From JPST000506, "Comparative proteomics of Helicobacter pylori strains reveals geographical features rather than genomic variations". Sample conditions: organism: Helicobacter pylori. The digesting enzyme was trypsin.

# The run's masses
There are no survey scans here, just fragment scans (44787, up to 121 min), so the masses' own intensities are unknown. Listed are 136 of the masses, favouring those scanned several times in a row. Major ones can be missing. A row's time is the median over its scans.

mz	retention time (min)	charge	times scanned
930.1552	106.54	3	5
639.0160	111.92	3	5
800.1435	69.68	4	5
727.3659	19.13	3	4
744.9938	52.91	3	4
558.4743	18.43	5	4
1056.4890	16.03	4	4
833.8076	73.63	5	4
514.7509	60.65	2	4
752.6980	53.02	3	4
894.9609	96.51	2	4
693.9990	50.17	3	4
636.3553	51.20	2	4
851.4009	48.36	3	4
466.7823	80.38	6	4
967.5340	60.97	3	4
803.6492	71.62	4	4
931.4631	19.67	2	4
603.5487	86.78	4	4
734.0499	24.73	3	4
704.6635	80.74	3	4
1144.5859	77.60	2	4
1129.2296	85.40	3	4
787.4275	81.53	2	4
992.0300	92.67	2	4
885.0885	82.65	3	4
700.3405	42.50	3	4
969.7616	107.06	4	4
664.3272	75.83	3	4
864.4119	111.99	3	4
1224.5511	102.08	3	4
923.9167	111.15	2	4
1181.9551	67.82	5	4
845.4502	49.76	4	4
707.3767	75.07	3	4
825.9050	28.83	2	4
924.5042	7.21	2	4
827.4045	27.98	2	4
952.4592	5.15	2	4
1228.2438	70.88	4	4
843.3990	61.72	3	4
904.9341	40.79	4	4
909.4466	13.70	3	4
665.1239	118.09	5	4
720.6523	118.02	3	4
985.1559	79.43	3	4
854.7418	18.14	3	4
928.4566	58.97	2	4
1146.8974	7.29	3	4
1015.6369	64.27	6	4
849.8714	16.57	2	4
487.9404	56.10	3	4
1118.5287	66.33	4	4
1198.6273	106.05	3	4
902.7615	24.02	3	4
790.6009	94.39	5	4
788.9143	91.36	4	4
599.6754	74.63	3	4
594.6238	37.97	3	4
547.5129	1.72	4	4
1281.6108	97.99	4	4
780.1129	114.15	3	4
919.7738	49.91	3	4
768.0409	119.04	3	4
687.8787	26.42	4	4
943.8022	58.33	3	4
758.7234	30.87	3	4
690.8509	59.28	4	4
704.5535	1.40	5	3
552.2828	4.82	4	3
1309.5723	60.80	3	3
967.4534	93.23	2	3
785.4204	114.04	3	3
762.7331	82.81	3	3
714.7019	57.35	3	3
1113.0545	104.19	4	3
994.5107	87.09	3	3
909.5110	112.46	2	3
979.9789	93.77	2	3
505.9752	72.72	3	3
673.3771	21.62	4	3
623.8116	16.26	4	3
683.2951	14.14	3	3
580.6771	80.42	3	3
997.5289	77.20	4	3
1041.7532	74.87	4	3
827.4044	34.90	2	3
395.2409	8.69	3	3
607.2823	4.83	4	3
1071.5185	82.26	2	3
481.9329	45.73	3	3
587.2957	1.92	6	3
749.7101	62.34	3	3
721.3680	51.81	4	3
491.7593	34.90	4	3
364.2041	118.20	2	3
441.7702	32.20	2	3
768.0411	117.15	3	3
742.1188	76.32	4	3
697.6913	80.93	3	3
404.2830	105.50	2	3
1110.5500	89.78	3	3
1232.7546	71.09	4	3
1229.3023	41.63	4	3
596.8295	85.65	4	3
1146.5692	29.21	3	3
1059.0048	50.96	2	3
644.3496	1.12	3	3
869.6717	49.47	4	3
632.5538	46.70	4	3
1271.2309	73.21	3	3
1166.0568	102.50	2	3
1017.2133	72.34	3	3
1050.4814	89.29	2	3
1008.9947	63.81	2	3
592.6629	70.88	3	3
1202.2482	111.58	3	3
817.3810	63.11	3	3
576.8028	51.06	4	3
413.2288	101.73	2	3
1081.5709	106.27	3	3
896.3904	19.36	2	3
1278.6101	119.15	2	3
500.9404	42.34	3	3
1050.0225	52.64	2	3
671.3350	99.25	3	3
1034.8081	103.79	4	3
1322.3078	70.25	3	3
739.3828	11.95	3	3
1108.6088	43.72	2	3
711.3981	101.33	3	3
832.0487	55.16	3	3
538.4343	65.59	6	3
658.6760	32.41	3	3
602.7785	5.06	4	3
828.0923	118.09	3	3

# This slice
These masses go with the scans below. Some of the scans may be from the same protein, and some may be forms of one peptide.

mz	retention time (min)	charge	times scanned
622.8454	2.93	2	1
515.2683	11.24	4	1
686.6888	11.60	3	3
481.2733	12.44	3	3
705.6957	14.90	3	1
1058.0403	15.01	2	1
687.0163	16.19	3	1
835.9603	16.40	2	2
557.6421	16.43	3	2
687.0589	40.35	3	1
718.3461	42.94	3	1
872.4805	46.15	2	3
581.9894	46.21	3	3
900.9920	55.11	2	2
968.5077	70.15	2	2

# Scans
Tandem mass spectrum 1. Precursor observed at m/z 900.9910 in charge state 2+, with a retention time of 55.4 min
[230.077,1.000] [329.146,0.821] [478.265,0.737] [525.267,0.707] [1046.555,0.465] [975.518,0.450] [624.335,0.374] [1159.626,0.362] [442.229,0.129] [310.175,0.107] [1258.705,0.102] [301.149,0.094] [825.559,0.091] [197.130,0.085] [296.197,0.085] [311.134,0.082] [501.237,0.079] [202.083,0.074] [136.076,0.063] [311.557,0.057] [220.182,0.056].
Top candidate: [Carbamidomethyl]-DGVLTVIAPLEGTPAYK 65%; or D[Carbamidomethyl]GVLTVIAPLEGTPAYK 5%
Annotated peaks under the best match: 136.076 imm(Y); 202.083 a2; 230.077 b2; 301.149 a3; 310.175 y2; 311.134 b3-H2O; 329.146 b3; 442.229 b4; 478.265 y4; 525.267 b5-H2O; 624.335 b6-H2O; 975.518 y9; 1046.555 y10; 1159.626 y11; 1258.705 y12

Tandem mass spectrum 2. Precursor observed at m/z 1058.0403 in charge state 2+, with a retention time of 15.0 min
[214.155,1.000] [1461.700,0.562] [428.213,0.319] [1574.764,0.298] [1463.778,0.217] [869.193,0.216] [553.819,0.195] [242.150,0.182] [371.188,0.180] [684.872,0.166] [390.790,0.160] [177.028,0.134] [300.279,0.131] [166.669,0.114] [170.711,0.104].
Top candidate: [Carbamidomethyl]-AIEGLLSNLDAHSAYLNEK 35%
Annotated peaks: 214.155 a2; 242.150 b2; 371.188 b3; 428.213 b4; 1461.700 y13; 1574.764 y14

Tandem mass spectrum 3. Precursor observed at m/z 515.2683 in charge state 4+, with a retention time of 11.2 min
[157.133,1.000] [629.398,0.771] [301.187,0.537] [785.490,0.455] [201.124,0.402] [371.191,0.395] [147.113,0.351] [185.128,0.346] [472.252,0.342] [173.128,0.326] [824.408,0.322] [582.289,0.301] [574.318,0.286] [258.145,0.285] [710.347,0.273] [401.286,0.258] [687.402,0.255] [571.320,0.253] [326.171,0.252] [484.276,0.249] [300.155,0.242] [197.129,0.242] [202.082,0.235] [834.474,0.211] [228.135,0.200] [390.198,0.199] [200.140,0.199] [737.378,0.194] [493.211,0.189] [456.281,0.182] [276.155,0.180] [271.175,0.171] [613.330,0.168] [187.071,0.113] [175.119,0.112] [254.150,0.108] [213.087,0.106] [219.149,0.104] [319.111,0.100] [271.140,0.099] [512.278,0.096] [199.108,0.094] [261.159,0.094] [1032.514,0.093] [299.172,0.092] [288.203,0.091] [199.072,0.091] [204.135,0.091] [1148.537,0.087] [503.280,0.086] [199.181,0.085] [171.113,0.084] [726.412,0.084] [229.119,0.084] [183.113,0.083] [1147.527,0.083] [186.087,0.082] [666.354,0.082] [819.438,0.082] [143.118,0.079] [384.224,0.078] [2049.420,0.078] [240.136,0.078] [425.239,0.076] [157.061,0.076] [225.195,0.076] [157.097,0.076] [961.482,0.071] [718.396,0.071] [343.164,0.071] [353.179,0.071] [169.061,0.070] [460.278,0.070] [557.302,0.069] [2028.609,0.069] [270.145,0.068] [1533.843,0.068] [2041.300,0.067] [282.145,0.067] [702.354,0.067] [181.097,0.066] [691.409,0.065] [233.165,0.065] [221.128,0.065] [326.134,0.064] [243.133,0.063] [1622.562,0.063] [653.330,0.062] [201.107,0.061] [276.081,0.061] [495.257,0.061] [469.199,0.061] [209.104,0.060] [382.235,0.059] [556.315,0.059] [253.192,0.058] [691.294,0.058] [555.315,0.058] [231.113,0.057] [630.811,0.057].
Top candidate: AIEGLLSNLDAHSAYLNEK 99%
Annotated peaks: 147.113 y1; 157.133 a2; 185.128 b2; 243.133 y4-H2O 2+; 258.145 y2-H2O; 276.155 y2; 282.145 internal IEG-H2O; 300.155 internal IEG; 343.164 internal NLD; 353.179 b4-H2O; 371.191 b4; 390.198 y3; 456.281 a5; 484.276 b5; 503.280 y4; 582.289 y16 3+; 630.811 y11 2+; 666.354 y5; 737.378 y6; 824.408 y7; 961.482 y8; 1032.514 y9; 1147.527 y10; 1148.537 y10 isotope

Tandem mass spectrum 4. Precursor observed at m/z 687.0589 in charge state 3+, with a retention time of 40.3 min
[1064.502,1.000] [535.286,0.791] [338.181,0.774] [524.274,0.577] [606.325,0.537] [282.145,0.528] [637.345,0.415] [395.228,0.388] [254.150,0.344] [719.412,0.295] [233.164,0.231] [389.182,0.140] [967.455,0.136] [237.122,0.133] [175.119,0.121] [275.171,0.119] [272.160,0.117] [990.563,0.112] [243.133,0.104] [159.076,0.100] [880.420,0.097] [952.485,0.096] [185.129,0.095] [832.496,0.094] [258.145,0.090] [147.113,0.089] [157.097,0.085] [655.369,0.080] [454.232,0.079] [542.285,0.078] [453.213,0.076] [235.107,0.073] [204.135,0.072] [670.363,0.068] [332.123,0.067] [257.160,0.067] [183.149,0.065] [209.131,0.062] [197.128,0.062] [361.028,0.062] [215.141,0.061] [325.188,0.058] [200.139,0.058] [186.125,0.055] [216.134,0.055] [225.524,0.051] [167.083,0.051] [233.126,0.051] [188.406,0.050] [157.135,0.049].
Top candidate: FLKPLDQNLSAIIAPYQK 90%
Annotated peaks: 147.113 y1; 186.125 b3-H2O 2+; 233.164 a2; 254.150 internal LSA-H2O; 257.160 y2-H2O; 258.145 y2-NH3; 272.160 internal LSA; 275.171 y2; 389.182 internal PYQ; 454.232 internal PLDQ; 535.286 y4; 606.325 y5; 719.412 y6; 832.496 y7; 990.563 y9

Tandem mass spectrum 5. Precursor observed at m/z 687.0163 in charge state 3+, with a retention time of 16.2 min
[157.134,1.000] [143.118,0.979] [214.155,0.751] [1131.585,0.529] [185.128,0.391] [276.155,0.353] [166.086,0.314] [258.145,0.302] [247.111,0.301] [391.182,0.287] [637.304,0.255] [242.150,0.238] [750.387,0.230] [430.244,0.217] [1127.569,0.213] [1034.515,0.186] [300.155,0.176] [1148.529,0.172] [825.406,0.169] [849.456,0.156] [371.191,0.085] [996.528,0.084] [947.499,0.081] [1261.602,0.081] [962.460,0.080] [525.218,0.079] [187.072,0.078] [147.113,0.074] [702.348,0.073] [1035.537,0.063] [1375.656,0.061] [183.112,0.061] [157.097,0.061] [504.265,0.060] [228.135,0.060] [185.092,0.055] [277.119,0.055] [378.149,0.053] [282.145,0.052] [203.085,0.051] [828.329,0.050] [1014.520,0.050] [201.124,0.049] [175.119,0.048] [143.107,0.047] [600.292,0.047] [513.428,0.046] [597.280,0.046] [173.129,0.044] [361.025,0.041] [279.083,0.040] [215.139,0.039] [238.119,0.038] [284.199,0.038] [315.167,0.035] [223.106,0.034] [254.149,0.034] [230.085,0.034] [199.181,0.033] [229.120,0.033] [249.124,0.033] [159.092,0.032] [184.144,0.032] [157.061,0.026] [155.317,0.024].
Compared with scan 3, the neutral mass is about 0.98 Da heavier. The peaks in common include that scan's b2, b4, y1 and y2. Moved by the same mass: scan 3's y3 to 391.182, y4 to 504.265, y7 to 825.406, y8 to 962.460, y10 to 1148.529.
Top candidate: AIEGLLSNLDAHSAYLN[Deamidated]EK 99%
Annotated peaks: 147.113 y1; 157.134 a2; 185.128 b2; 258.145 y2-H2O; 276.155 y2; 282.145 internal IEG-H2O; 284.199 internal GLL; 300.155 internal IEG; 315.167 internal LSN; 371.191 b4; 391.182 y3; 504.265 y4; 825.406 y7; 962.460 y8; 1148.529 y10; 1261.602 y11; 1375.656 y12

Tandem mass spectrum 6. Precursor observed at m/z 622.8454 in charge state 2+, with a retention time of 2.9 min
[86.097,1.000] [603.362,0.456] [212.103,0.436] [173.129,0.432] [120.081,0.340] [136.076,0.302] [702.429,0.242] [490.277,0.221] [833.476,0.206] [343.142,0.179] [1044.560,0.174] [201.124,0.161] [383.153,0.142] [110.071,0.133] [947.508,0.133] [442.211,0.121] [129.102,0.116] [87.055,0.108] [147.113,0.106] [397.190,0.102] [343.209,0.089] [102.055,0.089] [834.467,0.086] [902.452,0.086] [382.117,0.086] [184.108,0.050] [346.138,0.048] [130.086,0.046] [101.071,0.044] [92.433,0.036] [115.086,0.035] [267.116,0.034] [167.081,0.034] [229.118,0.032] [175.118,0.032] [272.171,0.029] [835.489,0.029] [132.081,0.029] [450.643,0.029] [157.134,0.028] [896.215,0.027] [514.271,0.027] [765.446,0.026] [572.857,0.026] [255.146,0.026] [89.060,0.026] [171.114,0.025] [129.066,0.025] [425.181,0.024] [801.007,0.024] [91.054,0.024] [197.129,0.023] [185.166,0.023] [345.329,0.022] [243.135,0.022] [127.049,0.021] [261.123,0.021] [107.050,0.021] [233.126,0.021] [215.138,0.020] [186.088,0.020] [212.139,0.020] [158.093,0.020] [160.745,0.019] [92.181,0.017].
Top candidate: SIPNMVIFAPR 99%
Annotated peaks: 86.097 imm(L/I); 87.055 imm(N); 120.081 imm(F); 158.093 y1-NH3; 173.129 a2; 175.118 y1; 184.108 internal PN-CO; 201.124 b2; 212.103 internal PN; 255.146 y2-NH3; 272.171 y2; 343.142 internal PNM; 343.209 y3; 442.211 internal PNMV; 490.277 y4; 514.271 y9-NH3 2+; 603.362 y5; 702.429 y6; 833.476 y7; 834.467 y7 isotope; 947.508 y8; 1044.560 y9

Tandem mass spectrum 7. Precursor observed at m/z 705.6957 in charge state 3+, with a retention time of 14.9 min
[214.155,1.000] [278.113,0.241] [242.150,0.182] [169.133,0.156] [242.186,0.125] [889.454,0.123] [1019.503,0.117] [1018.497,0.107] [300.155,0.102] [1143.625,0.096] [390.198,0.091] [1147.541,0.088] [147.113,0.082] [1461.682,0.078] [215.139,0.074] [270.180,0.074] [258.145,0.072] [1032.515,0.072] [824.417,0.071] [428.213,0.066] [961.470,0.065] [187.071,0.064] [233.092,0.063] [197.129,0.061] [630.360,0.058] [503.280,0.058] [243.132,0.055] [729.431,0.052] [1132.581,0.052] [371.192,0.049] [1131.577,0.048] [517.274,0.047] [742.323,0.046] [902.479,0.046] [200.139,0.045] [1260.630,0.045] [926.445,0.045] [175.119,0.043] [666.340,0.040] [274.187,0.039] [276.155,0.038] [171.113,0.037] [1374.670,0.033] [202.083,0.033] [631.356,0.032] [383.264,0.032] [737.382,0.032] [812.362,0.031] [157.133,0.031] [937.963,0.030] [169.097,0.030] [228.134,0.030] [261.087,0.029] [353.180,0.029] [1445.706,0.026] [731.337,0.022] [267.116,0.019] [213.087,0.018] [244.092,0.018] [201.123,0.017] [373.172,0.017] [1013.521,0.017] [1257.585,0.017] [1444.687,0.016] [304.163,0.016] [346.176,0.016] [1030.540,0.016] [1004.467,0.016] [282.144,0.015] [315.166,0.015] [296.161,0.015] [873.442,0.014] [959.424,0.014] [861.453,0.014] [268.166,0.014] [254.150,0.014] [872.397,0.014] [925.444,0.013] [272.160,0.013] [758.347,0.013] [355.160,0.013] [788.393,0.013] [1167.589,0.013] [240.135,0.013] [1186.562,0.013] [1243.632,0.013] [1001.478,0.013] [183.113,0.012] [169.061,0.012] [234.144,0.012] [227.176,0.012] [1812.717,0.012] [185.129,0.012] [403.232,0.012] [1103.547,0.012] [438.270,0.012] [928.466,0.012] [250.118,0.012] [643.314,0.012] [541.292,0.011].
Against scan 3, this peptide measures about 57.02 Da heavier. Shared peaks include that scan's y3, y4, y5, y6, y7, y8, y9 and y10. Moved by the same mass: scan 3's b2 to 242.150, b4 to 428.213, b5 to 541.292.
Top candidate: [Carbamidomethyl]-AIEGLLSNLDAHSAYLNEK 70%
Annotated peaks: 147.113 y1; 169.061 internal EG-H2O; 171.113 internal GL; 183.113 internal LS-H2O; 187.071 internal EG; 200.139 internal NL-CO; 201.123 internal LS; 202.083 internal SN; 214.155 a2; 215.139 internal IE-CO; 227.176 internal LL; 228.134 internal NL; 242.150 b2; 243.132 internal IE; 244.092 internal NE; 258.145 y2-H2O; 276.155 y2; 282.144 internal IEG-H2O; 300.155 internal IEG; 315.166 internal LSN; 353.180 b3-H2O; 371.192 b3; 373.172 y3-NH3; 390.198 y3; 428.213 b4; 503.280 y4; 541.292 b5; 666.340 y5; 731.337 y13 2+; 737.382 y6; 824.417 y7; 928.466 y17-H2O 2+; 961.470 y8; 1032.515 y9; 1147.541 y10; 1260.630 y11; 1374.670 y12; 1444.687 y13-NH3; 1445.706 y13-NH3 isotope; 1461.682 y13

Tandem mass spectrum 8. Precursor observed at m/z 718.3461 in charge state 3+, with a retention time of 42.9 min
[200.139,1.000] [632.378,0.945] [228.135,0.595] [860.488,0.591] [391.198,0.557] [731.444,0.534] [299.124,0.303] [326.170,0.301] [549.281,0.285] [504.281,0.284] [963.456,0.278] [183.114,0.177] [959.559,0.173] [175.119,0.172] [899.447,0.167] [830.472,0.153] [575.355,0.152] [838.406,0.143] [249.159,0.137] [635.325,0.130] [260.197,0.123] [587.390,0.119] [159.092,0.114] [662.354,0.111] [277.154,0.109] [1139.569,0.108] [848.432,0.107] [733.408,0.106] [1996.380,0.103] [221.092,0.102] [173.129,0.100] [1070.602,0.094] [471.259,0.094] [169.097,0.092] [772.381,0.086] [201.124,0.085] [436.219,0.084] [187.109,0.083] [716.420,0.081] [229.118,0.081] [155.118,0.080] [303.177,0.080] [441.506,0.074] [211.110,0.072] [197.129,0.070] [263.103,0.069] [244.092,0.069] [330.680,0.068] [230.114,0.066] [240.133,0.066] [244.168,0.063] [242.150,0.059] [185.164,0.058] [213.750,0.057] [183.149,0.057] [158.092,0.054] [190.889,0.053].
Top candidate: INNESTLSMSIDDAINLM[Oxidation]R 90%
Annotated peaks: 158.092 y1-NH3; 175.119 y1; 200.139 a2; 211.110 b2-NH3; 228.135 b2; 549.281 y4; 733.408 y6; 772.381 b7; 848.432 y7; 899.447 y8-CH4SO; 963.456 y8

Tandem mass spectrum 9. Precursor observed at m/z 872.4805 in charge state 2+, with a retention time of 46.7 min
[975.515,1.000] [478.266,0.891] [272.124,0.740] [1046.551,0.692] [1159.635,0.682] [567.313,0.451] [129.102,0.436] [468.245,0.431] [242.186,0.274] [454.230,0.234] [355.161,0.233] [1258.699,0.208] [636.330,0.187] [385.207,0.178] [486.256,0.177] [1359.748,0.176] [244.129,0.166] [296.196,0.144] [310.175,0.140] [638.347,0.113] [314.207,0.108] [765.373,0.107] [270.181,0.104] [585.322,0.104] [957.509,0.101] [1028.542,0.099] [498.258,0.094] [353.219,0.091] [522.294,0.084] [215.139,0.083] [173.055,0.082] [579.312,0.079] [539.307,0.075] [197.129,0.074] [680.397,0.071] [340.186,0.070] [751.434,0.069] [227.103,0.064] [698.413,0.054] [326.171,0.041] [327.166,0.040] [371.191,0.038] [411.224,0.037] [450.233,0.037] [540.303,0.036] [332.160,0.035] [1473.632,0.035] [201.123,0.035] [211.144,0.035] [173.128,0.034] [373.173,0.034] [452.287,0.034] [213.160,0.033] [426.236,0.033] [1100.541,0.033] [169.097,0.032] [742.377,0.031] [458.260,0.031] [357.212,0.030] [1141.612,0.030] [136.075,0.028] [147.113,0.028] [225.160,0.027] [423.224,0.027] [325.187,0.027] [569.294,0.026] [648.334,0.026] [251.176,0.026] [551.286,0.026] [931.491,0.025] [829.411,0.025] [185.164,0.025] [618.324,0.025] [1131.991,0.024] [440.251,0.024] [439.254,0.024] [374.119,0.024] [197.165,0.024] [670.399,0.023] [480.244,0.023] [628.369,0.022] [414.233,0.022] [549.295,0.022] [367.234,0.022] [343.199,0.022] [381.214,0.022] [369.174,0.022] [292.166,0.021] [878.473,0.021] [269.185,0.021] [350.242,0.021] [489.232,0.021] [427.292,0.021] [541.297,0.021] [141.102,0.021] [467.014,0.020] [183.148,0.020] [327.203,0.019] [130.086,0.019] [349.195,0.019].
Top candidate: DGVLTVIAPLEGTPAYK 99%
Annotated peaks: 129.102 y1-H2O; 130.086 y1-NH3; 136.075 imm(Y); 141.102 internal AP-CO; 147.113 y1; 169.097 internal AP; 173.055 b2; 173.128 internal TV-CO; 183.148 internal PL-CO; 185.164 internal VL-CO; 197.129 internal LT-H2O; 201.123 internal TV; 211.144 internal PL; 213.160 internal VL; 215.139 internal LT; 244.129 a3; 270.181 internal GVL; 272.124 b3; 292.166 y2-H2O; 296.196 internal VLT-H2O; 310.175 y2; 314.207 internal VLT; 327.166 internal GTPA; 332.160 internal PAY; 340.186 internal PLE; 357.212 a4; 381.214 y3; 385.207 b4; 411.224 internal APLE; 427.292 internal LTVI; 458.260 a5; 468.245 b5-H2O; 478.266 y4; 486.256 b5; 498.258 internal PLEGT; 567.313 b6-H2O; 579.312 y5; 585.322 b6; 618.324 y6-H2O; 636.330 y6; 698.413 b7; 751.434 b8-H2O; 765.373 y7; 957.509 y9-H2O; 975.515 y9; 1028.542 y10-H2O; 1046.551 y10; 1141.612 y11-H2O; 1159.635 y11; 1258.699 y12; 1359.748 y13

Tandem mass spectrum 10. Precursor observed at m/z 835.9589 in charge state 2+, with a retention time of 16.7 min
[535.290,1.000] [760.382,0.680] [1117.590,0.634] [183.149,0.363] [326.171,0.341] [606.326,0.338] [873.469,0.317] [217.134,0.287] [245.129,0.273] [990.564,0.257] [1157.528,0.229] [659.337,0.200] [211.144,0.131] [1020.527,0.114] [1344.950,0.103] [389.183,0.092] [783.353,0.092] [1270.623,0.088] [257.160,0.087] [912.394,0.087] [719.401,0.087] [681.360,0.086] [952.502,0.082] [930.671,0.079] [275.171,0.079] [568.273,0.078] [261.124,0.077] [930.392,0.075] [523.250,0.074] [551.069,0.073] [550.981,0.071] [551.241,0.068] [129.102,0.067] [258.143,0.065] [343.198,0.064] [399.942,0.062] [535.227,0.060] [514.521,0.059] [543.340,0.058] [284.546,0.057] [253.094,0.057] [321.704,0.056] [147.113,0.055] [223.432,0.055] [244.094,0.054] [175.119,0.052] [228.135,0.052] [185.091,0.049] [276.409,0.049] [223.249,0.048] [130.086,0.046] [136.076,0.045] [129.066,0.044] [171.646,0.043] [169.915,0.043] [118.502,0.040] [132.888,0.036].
Against scan 4, this peptide measures about 388.25 Da lighter. The peaks in common include that scan's y1, y2, y4, y5, y6 and y9.
Top candidate: PLDQNLSAIIAPYQK 99%
Annotated peaks: 129.102 y1-H2O; 130.086 y1-NH3; 136.076 imm(Y); 147.113 y1; 183.149 a2; 211.144 b2; 257.160 y2-H2O; 258.143 y2-NH3; 275.171 y2; 326.171 b3; 389.183 internal PYQ; 535.290 y4; 551.241 b5-NH3; 568.273 b5; 606.326 y5; 681.360 b6; 719.401 y6; 952.502 b9; 990.564 y9

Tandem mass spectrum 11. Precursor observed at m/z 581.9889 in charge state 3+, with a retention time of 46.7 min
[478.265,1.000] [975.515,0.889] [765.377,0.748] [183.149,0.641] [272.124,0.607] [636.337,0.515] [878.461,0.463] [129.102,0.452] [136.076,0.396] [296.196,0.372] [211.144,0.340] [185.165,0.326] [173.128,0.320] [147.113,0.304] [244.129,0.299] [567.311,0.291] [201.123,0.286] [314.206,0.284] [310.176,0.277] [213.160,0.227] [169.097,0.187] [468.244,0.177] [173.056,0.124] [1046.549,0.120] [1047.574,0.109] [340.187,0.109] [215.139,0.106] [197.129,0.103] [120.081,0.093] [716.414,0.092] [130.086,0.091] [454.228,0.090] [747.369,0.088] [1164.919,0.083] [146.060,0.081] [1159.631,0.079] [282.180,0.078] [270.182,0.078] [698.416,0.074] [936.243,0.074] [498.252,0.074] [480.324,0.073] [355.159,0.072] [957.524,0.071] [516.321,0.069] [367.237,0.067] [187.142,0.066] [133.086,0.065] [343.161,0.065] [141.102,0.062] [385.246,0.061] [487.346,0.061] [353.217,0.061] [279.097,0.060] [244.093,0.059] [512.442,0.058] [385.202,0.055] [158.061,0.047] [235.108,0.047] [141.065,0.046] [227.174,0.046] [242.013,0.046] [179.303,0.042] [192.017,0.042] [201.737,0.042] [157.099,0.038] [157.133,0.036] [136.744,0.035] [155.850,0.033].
The same neutral mass as scan 9, at another charge and at about the same time. Recurring here: scan 9's y1, y2, y4, y6, y7, y9, y10 and y11.
Top candidate: DGVLTVIAPLEGTPAYK 99%
Annotated peaks: 129.102 y1-H2O; 130.086 y1-NH3; 136.076 imm(Y); 141.102 internal AP-CO; 147.113 y1; 157.099 internal GV; 169.097 internal AP; 173.056 b2; 173.128 internal TV-CO; 183.149 internal PL-CO; 185.165 internal VL-CO; 187.142 internal LT-CO; 197.129 internal LT-H2O; 201.123 internal TV; 211.144 internal PL; 213.160 internal VL; 215.139 internal LT; 235.108 internal AY; 244.129 a3; 270.182 internal GVL; 272.124 b3; 282.180 internal IAP; 296.196 internal VLT-H2O; 310.176 y2; 314.206 internal VLT; 340.187 internal PLE; 385.246 internal TVIA; 468.244 b5-H2O; 478.265 y4; 498.252 internal PLEGT; 567.311 b6-H2O; 636.337 y6; 747.369 y7-H2O; 765.377 y7; 878.461 y8; 975.515 y9; 1046.549 y10; 1159.631 y11

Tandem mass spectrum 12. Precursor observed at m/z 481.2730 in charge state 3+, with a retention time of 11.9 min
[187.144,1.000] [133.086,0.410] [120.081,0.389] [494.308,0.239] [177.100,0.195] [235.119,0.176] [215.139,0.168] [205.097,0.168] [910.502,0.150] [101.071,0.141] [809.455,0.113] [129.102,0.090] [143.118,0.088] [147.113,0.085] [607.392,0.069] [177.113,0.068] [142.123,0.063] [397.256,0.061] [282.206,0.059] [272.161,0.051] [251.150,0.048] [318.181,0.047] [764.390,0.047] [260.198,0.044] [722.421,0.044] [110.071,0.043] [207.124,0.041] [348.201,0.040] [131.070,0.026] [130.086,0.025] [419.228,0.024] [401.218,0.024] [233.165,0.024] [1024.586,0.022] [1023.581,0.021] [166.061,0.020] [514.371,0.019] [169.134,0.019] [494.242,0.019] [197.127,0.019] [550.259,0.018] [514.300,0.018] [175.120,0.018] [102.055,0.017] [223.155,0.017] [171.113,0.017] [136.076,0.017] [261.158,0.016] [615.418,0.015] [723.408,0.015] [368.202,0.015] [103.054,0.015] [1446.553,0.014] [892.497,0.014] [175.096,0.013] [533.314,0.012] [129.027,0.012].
Top candidate: TLGFLTSDLPHLK 99%
Annotated peaks: 110.071 imm(H); 120.081 imm(F); 129.102 y1-H2O; 130.086 y1-NH3; 143.118 internal LG-CO; 147.113 y1; 171.113 internal LG; 177.100 internal GF-CO; 187.144 a2; 197.127 b2-H2O; 205.097 internal GF; 207.124 internal PH-CO; 215.139 b2; 223.155 internal HL-CO; 233.165 internal FL-CO; 235.119 internal PH; 251.150 internal HL; 260.198 y2; 261.158 internal FL; 272.161 b3; 318.181 internal LGF; 348.201 internal LPH; 397.256 y3; 401.218 b4-H2O; 419.228 b4; 494.308 y4; 514.300 b5-H2O; 607.392 y5; 722.421 y6; 809.455 y7; 892.497 y8-H2O; 910.502 y8; 1023.581 y9; 1024.586 y9 isotope

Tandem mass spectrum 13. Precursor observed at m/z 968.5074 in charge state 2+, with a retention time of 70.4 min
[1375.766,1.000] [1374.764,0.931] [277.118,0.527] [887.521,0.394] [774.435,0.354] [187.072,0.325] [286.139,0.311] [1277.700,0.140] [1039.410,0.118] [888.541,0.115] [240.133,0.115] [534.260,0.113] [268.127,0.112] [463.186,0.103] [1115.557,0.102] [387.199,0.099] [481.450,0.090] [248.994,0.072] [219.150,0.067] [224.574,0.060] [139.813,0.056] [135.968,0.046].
Top candidate: EGVFEPSGFVLGQSELLK 90%
Annotated peaks: 187.072 b2; 268.127 b3-H2O; 277.118 internal FE; 286.139 b3; 774.435 y7; 887.521 y8; 1277.700 y12; 1374.764 y13; 1375.766 y13 isotope

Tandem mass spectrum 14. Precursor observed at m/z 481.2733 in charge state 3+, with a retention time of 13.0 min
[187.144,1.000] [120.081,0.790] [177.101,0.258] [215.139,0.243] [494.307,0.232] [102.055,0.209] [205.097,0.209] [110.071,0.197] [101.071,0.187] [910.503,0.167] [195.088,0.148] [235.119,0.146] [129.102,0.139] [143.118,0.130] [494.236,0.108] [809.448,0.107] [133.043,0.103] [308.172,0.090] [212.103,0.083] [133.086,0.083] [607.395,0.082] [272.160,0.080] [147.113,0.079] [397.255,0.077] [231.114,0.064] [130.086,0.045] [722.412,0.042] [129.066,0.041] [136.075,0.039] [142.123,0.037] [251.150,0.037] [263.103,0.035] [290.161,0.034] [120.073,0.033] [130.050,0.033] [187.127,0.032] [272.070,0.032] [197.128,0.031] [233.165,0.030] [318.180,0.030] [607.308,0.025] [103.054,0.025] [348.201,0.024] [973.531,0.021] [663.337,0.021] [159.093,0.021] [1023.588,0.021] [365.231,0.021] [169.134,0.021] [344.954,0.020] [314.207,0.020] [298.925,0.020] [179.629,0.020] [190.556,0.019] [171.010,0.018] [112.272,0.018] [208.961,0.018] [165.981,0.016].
Same precursor as scan 12. Shared peaks include that scan's y1, y3, y4, y5, y6, y7, y8 and y9.
Top candidate: TLGFLTSDLPHLK 99%
Annotated peaks: 110.071 imm(H); 120.081 imm(F); 129.102 y1-H2O; 130.086 y1-NH3; 147.113 y1; 177.101 internal GF-CO; 187.144 a2; 197.128 b2-H2O; 205.097 internal GF; 215.139 b2; 235.119 internal PH; 251.150 internal HL; 272.160 b3; 318.180 internal LGF; 348.201 internal LPH; 397.255 y3; 494.307 y4; 607.395 y5; 722.412 y6; 809.448 y7; 910.503 y8; 1023.588 y9

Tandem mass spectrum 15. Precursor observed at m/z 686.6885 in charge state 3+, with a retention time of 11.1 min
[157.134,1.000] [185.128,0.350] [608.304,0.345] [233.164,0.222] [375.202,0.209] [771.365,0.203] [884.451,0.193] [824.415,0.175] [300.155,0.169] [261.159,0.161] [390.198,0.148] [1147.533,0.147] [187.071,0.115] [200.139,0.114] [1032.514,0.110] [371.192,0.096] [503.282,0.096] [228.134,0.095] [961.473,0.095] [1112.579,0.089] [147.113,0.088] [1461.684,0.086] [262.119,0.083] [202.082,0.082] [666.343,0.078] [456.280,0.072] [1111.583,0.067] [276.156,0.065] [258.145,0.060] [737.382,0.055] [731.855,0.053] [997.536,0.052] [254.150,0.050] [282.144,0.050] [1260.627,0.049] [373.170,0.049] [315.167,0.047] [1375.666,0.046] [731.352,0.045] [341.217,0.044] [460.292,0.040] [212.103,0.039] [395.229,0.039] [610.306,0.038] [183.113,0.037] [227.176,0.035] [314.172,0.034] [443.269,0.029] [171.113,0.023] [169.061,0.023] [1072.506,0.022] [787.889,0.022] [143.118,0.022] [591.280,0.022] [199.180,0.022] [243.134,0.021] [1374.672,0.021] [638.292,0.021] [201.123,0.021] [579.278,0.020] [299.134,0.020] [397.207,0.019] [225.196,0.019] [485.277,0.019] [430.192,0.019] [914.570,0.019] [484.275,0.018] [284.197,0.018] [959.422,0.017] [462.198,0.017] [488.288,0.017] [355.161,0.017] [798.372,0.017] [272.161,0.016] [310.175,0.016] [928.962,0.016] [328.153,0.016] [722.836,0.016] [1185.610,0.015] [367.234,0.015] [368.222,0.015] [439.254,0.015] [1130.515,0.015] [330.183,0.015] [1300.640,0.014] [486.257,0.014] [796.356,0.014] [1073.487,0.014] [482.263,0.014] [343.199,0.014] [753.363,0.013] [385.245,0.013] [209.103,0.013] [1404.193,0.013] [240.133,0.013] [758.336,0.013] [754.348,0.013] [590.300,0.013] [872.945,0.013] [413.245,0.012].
Same neutral mass as scan 3, at another charge and at about the same time. Shared peaks include that scan's y3, y4, y5, y6, y7, y8, y9 and y10.
Top candidate: AIEGLLSNLDAHSAYLNEK 99%
Annotated peaks: 143.118 internal GL-CO; 147.113 y1; 157.134 a2; 169.061 internal EG-H2O; 171.113 internal GL; 183.113 internal LS-H2O; 185.128 b2; 187.071 internal EG; 199.180 internal LL-CO; 200.139 internal NL-CO; 201.123 internal LS; 202.082 internal SN; 209.103 internal AH; 227.176 internal LL; 228.134 internal NL; 243.134 internal IE; 258.145 y2-H2O; 276.156 y2; 282.144 internal IEG-H2O; 284.197 internal GLL; 300.155 internal IEG; 314.172 b3; 315.167 internal LSN; 343.199 a4; 371.192 b4; 373.170 y3-NH3; 390.198 y3; 413.245 internal IEGL; 430.192 internal SNLD; 456.280 a5; 484.275 b5; 485.277 y4-H2O; 486.257 y4-NH3; 503.282 y4; 666.343 y5; 722.836 y13-NH3 2+; 731.352 y13 2+; 731.855 y13 2+ isotope; 737.382 y6; 787.889 y14 2+; 824.415 y7; 872.945 y16 2+; 928.962 y17-NH3 2+; 961.473 y8; 1032.514 y9; 1130.515 y10-NH3; 1147.533 y10; 1260.627 y11; 1374.672 y12; 1461.684 y13
Likely interfering peptide: IFNILYPNSYK, 2+, precursor 686.37. Ions: 261.159 b2; 310.175 y2; 375.202 b3; 397.207 y3; 488.288 b4; 608.304 y5; 771.365 y6; 884.451 y7; 997.536 y8; 1111.583 y9

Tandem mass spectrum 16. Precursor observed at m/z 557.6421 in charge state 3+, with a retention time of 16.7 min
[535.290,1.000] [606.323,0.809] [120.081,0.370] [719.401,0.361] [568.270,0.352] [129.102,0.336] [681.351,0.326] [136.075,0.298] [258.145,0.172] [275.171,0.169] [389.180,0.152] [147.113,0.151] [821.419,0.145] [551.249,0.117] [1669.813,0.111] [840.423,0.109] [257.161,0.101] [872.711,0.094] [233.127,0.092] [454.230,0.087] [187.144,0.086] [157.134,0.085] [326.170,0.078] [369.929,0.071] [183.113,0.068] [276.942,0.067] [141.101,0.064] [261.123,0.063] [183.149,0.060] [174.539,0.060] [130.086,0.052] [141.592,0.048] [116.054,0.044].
Same neutral mass as scan 10, at another charge and at about the same time. The peaks in common include scan 10's b3, b5, b6, y1, y2, y4, y5 and y6.
Top candidate: PLDQNLSAIIAPYQK 99%
Annotated peaks: 129.102 y1-H2O; 130.086 y1-NH3; 136.075 imm(Y); 147.113 y1; 183.149 a2; 233.127 internal PY-CO; 257.161 y2-H2O; 258.145 y2-NH3; 261.123 internal PY; 275.171 y2; 326.170 b3; 389.180 internal PYQ; 454.230 b4; 535.290 y4; 551.249 b5-NH3; 568.270 b5; 606.323 y5; 681.351 b6; 719.401 y6; 821.419 b8-H2O

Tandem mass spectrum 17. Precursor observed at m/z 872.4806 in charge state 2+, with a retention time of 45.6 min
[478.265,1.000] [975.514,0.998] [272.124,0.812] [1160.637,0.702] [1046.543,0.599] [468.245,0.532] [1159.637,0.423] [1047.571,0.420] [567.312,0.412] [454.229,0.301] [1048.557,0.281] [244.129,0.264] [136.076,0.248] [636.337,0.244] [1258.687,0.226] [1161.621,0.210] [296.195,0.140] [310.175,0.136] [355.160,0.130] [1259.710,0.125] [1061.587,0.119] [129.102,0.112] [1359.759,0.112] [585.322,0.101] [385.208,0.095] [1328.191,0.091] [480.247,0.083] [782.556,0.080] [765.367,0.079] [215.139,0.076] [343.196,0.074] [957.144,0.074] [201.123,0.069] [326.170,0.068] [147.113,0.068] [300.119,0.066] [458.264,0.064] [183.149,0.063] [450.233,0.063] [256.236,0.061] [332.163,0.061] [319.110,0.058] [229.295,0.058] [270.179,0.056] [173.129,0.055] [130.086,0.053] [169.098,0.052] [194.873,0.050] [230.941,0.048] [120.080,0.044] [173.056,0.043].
The same precursor as scan 9. The peaks in common include that scan's y4, y6, y7, y9, y10, y11, y12 and y13.
Top candidate: DGVLTVIAPLEGTPAYK 99%
Annotated peaks: 129.102 y1-H2O; 130.086 y1-NH3; 136.076 imm(Y); 147.113 y1; 169.098 internal AP; 173.056 b2; 173.129 internal TV-CO; 201.123 internal TV; 215.139 internal LT; 244.129 a3; 270.179 internal GVL; 272.124 b3; 310.175 y2; 332.163 internal PAY; 385.208 b4; 468.245 b5-H2O; 478.265 y4; 567.312 b6-H2O; 585.322 b6; 636.337 y6; 765.367 y7; 975.514 y9; 1046.543 y10; 1159.637 y11; 1258.687 y12; 1259.710 y12 isotope; 1359.759 y13

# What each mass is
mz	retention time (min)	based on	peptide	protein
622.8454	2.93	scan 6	SIPNMVIFAPR	dxs
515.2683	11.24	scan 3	AIEGLLSNLDAHSAYLNEK	Peptidase S41 (A0ABD6QXG8)
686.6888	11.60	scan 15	AIEGLLSNLDAHSAYLNEK	Peptidase S41 (A0ABD6QXG8)
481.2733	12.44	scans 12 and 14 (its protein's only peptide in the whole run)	TLGFLTSDLPHLK	site-specific DNA-methyltransferase (adenine-specific) (A0A496J5T8) (rests on one peptide)
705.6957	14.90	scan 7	[Carbamidomethyl]-AIEGLLSNLDAHSAYLNEK (uncertain)	Peptidase S41 (A0ABD6QXG8), if the peptide is right
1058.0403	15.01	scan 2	[Carbamidomethyl]-AIEGLLSNLDAHSAYLNEK (only a guess)	Peptidase S41 (A0ABD6QXG8), if the peptide is right
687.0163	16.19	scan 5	AIEGLLSNLDAHSAYLN[Deamidated]EK	Peptidase S41 (A0ABD6QXG8)
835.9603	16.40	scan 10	PLDQNLSAIIAPYQK	dxs
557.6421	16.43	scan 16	PLDQNLSAIIAPYQK	dxs
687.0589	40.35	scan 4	FLKPLDQNLSAIIAPYQK	dxs
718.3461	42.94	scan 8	INNESTLSMSIDDAINLM[Oxidation]R	Peptidase S41 (A0ABD6QXG8)
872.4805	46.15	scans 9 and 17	DGVLTVIAPLEGTPAYK	Peptidase S41 (A0ABD6QXG8)
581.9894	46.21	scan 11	DGVLTVIAPLEGTPAYK	Peptidase S41 (A0ABD6QXG8)
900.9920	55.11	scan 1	[Carbamidomethyl]-DGVLTVIAPLEGTPAYK (uncertain)	Peptidase S41 (A0ABD6QXG8), if the peptide is right
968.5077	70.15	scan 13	EGVFEPSGFVLGQSELLK	dxs

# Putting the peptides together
- Scans 3, 5, 8, 9, 11, 15 and 17: 3 peptides of Peptidase S41 (B0X56_03870, A0ABD6QXG8). These scans cover residues 79-97, 121-137 and 149-167 of its 459 residues. Scans 1, 2 and 7 may belong here too.
- Scans 4, 6, 10, 13 and 16: 4 peptides of 1-deoxy-D-xylulose-5-phosphate synthase (dxs, A0A7K1NZ76). These scans cover residues 432-442, 475-492 and 530-547 of its 618 residues.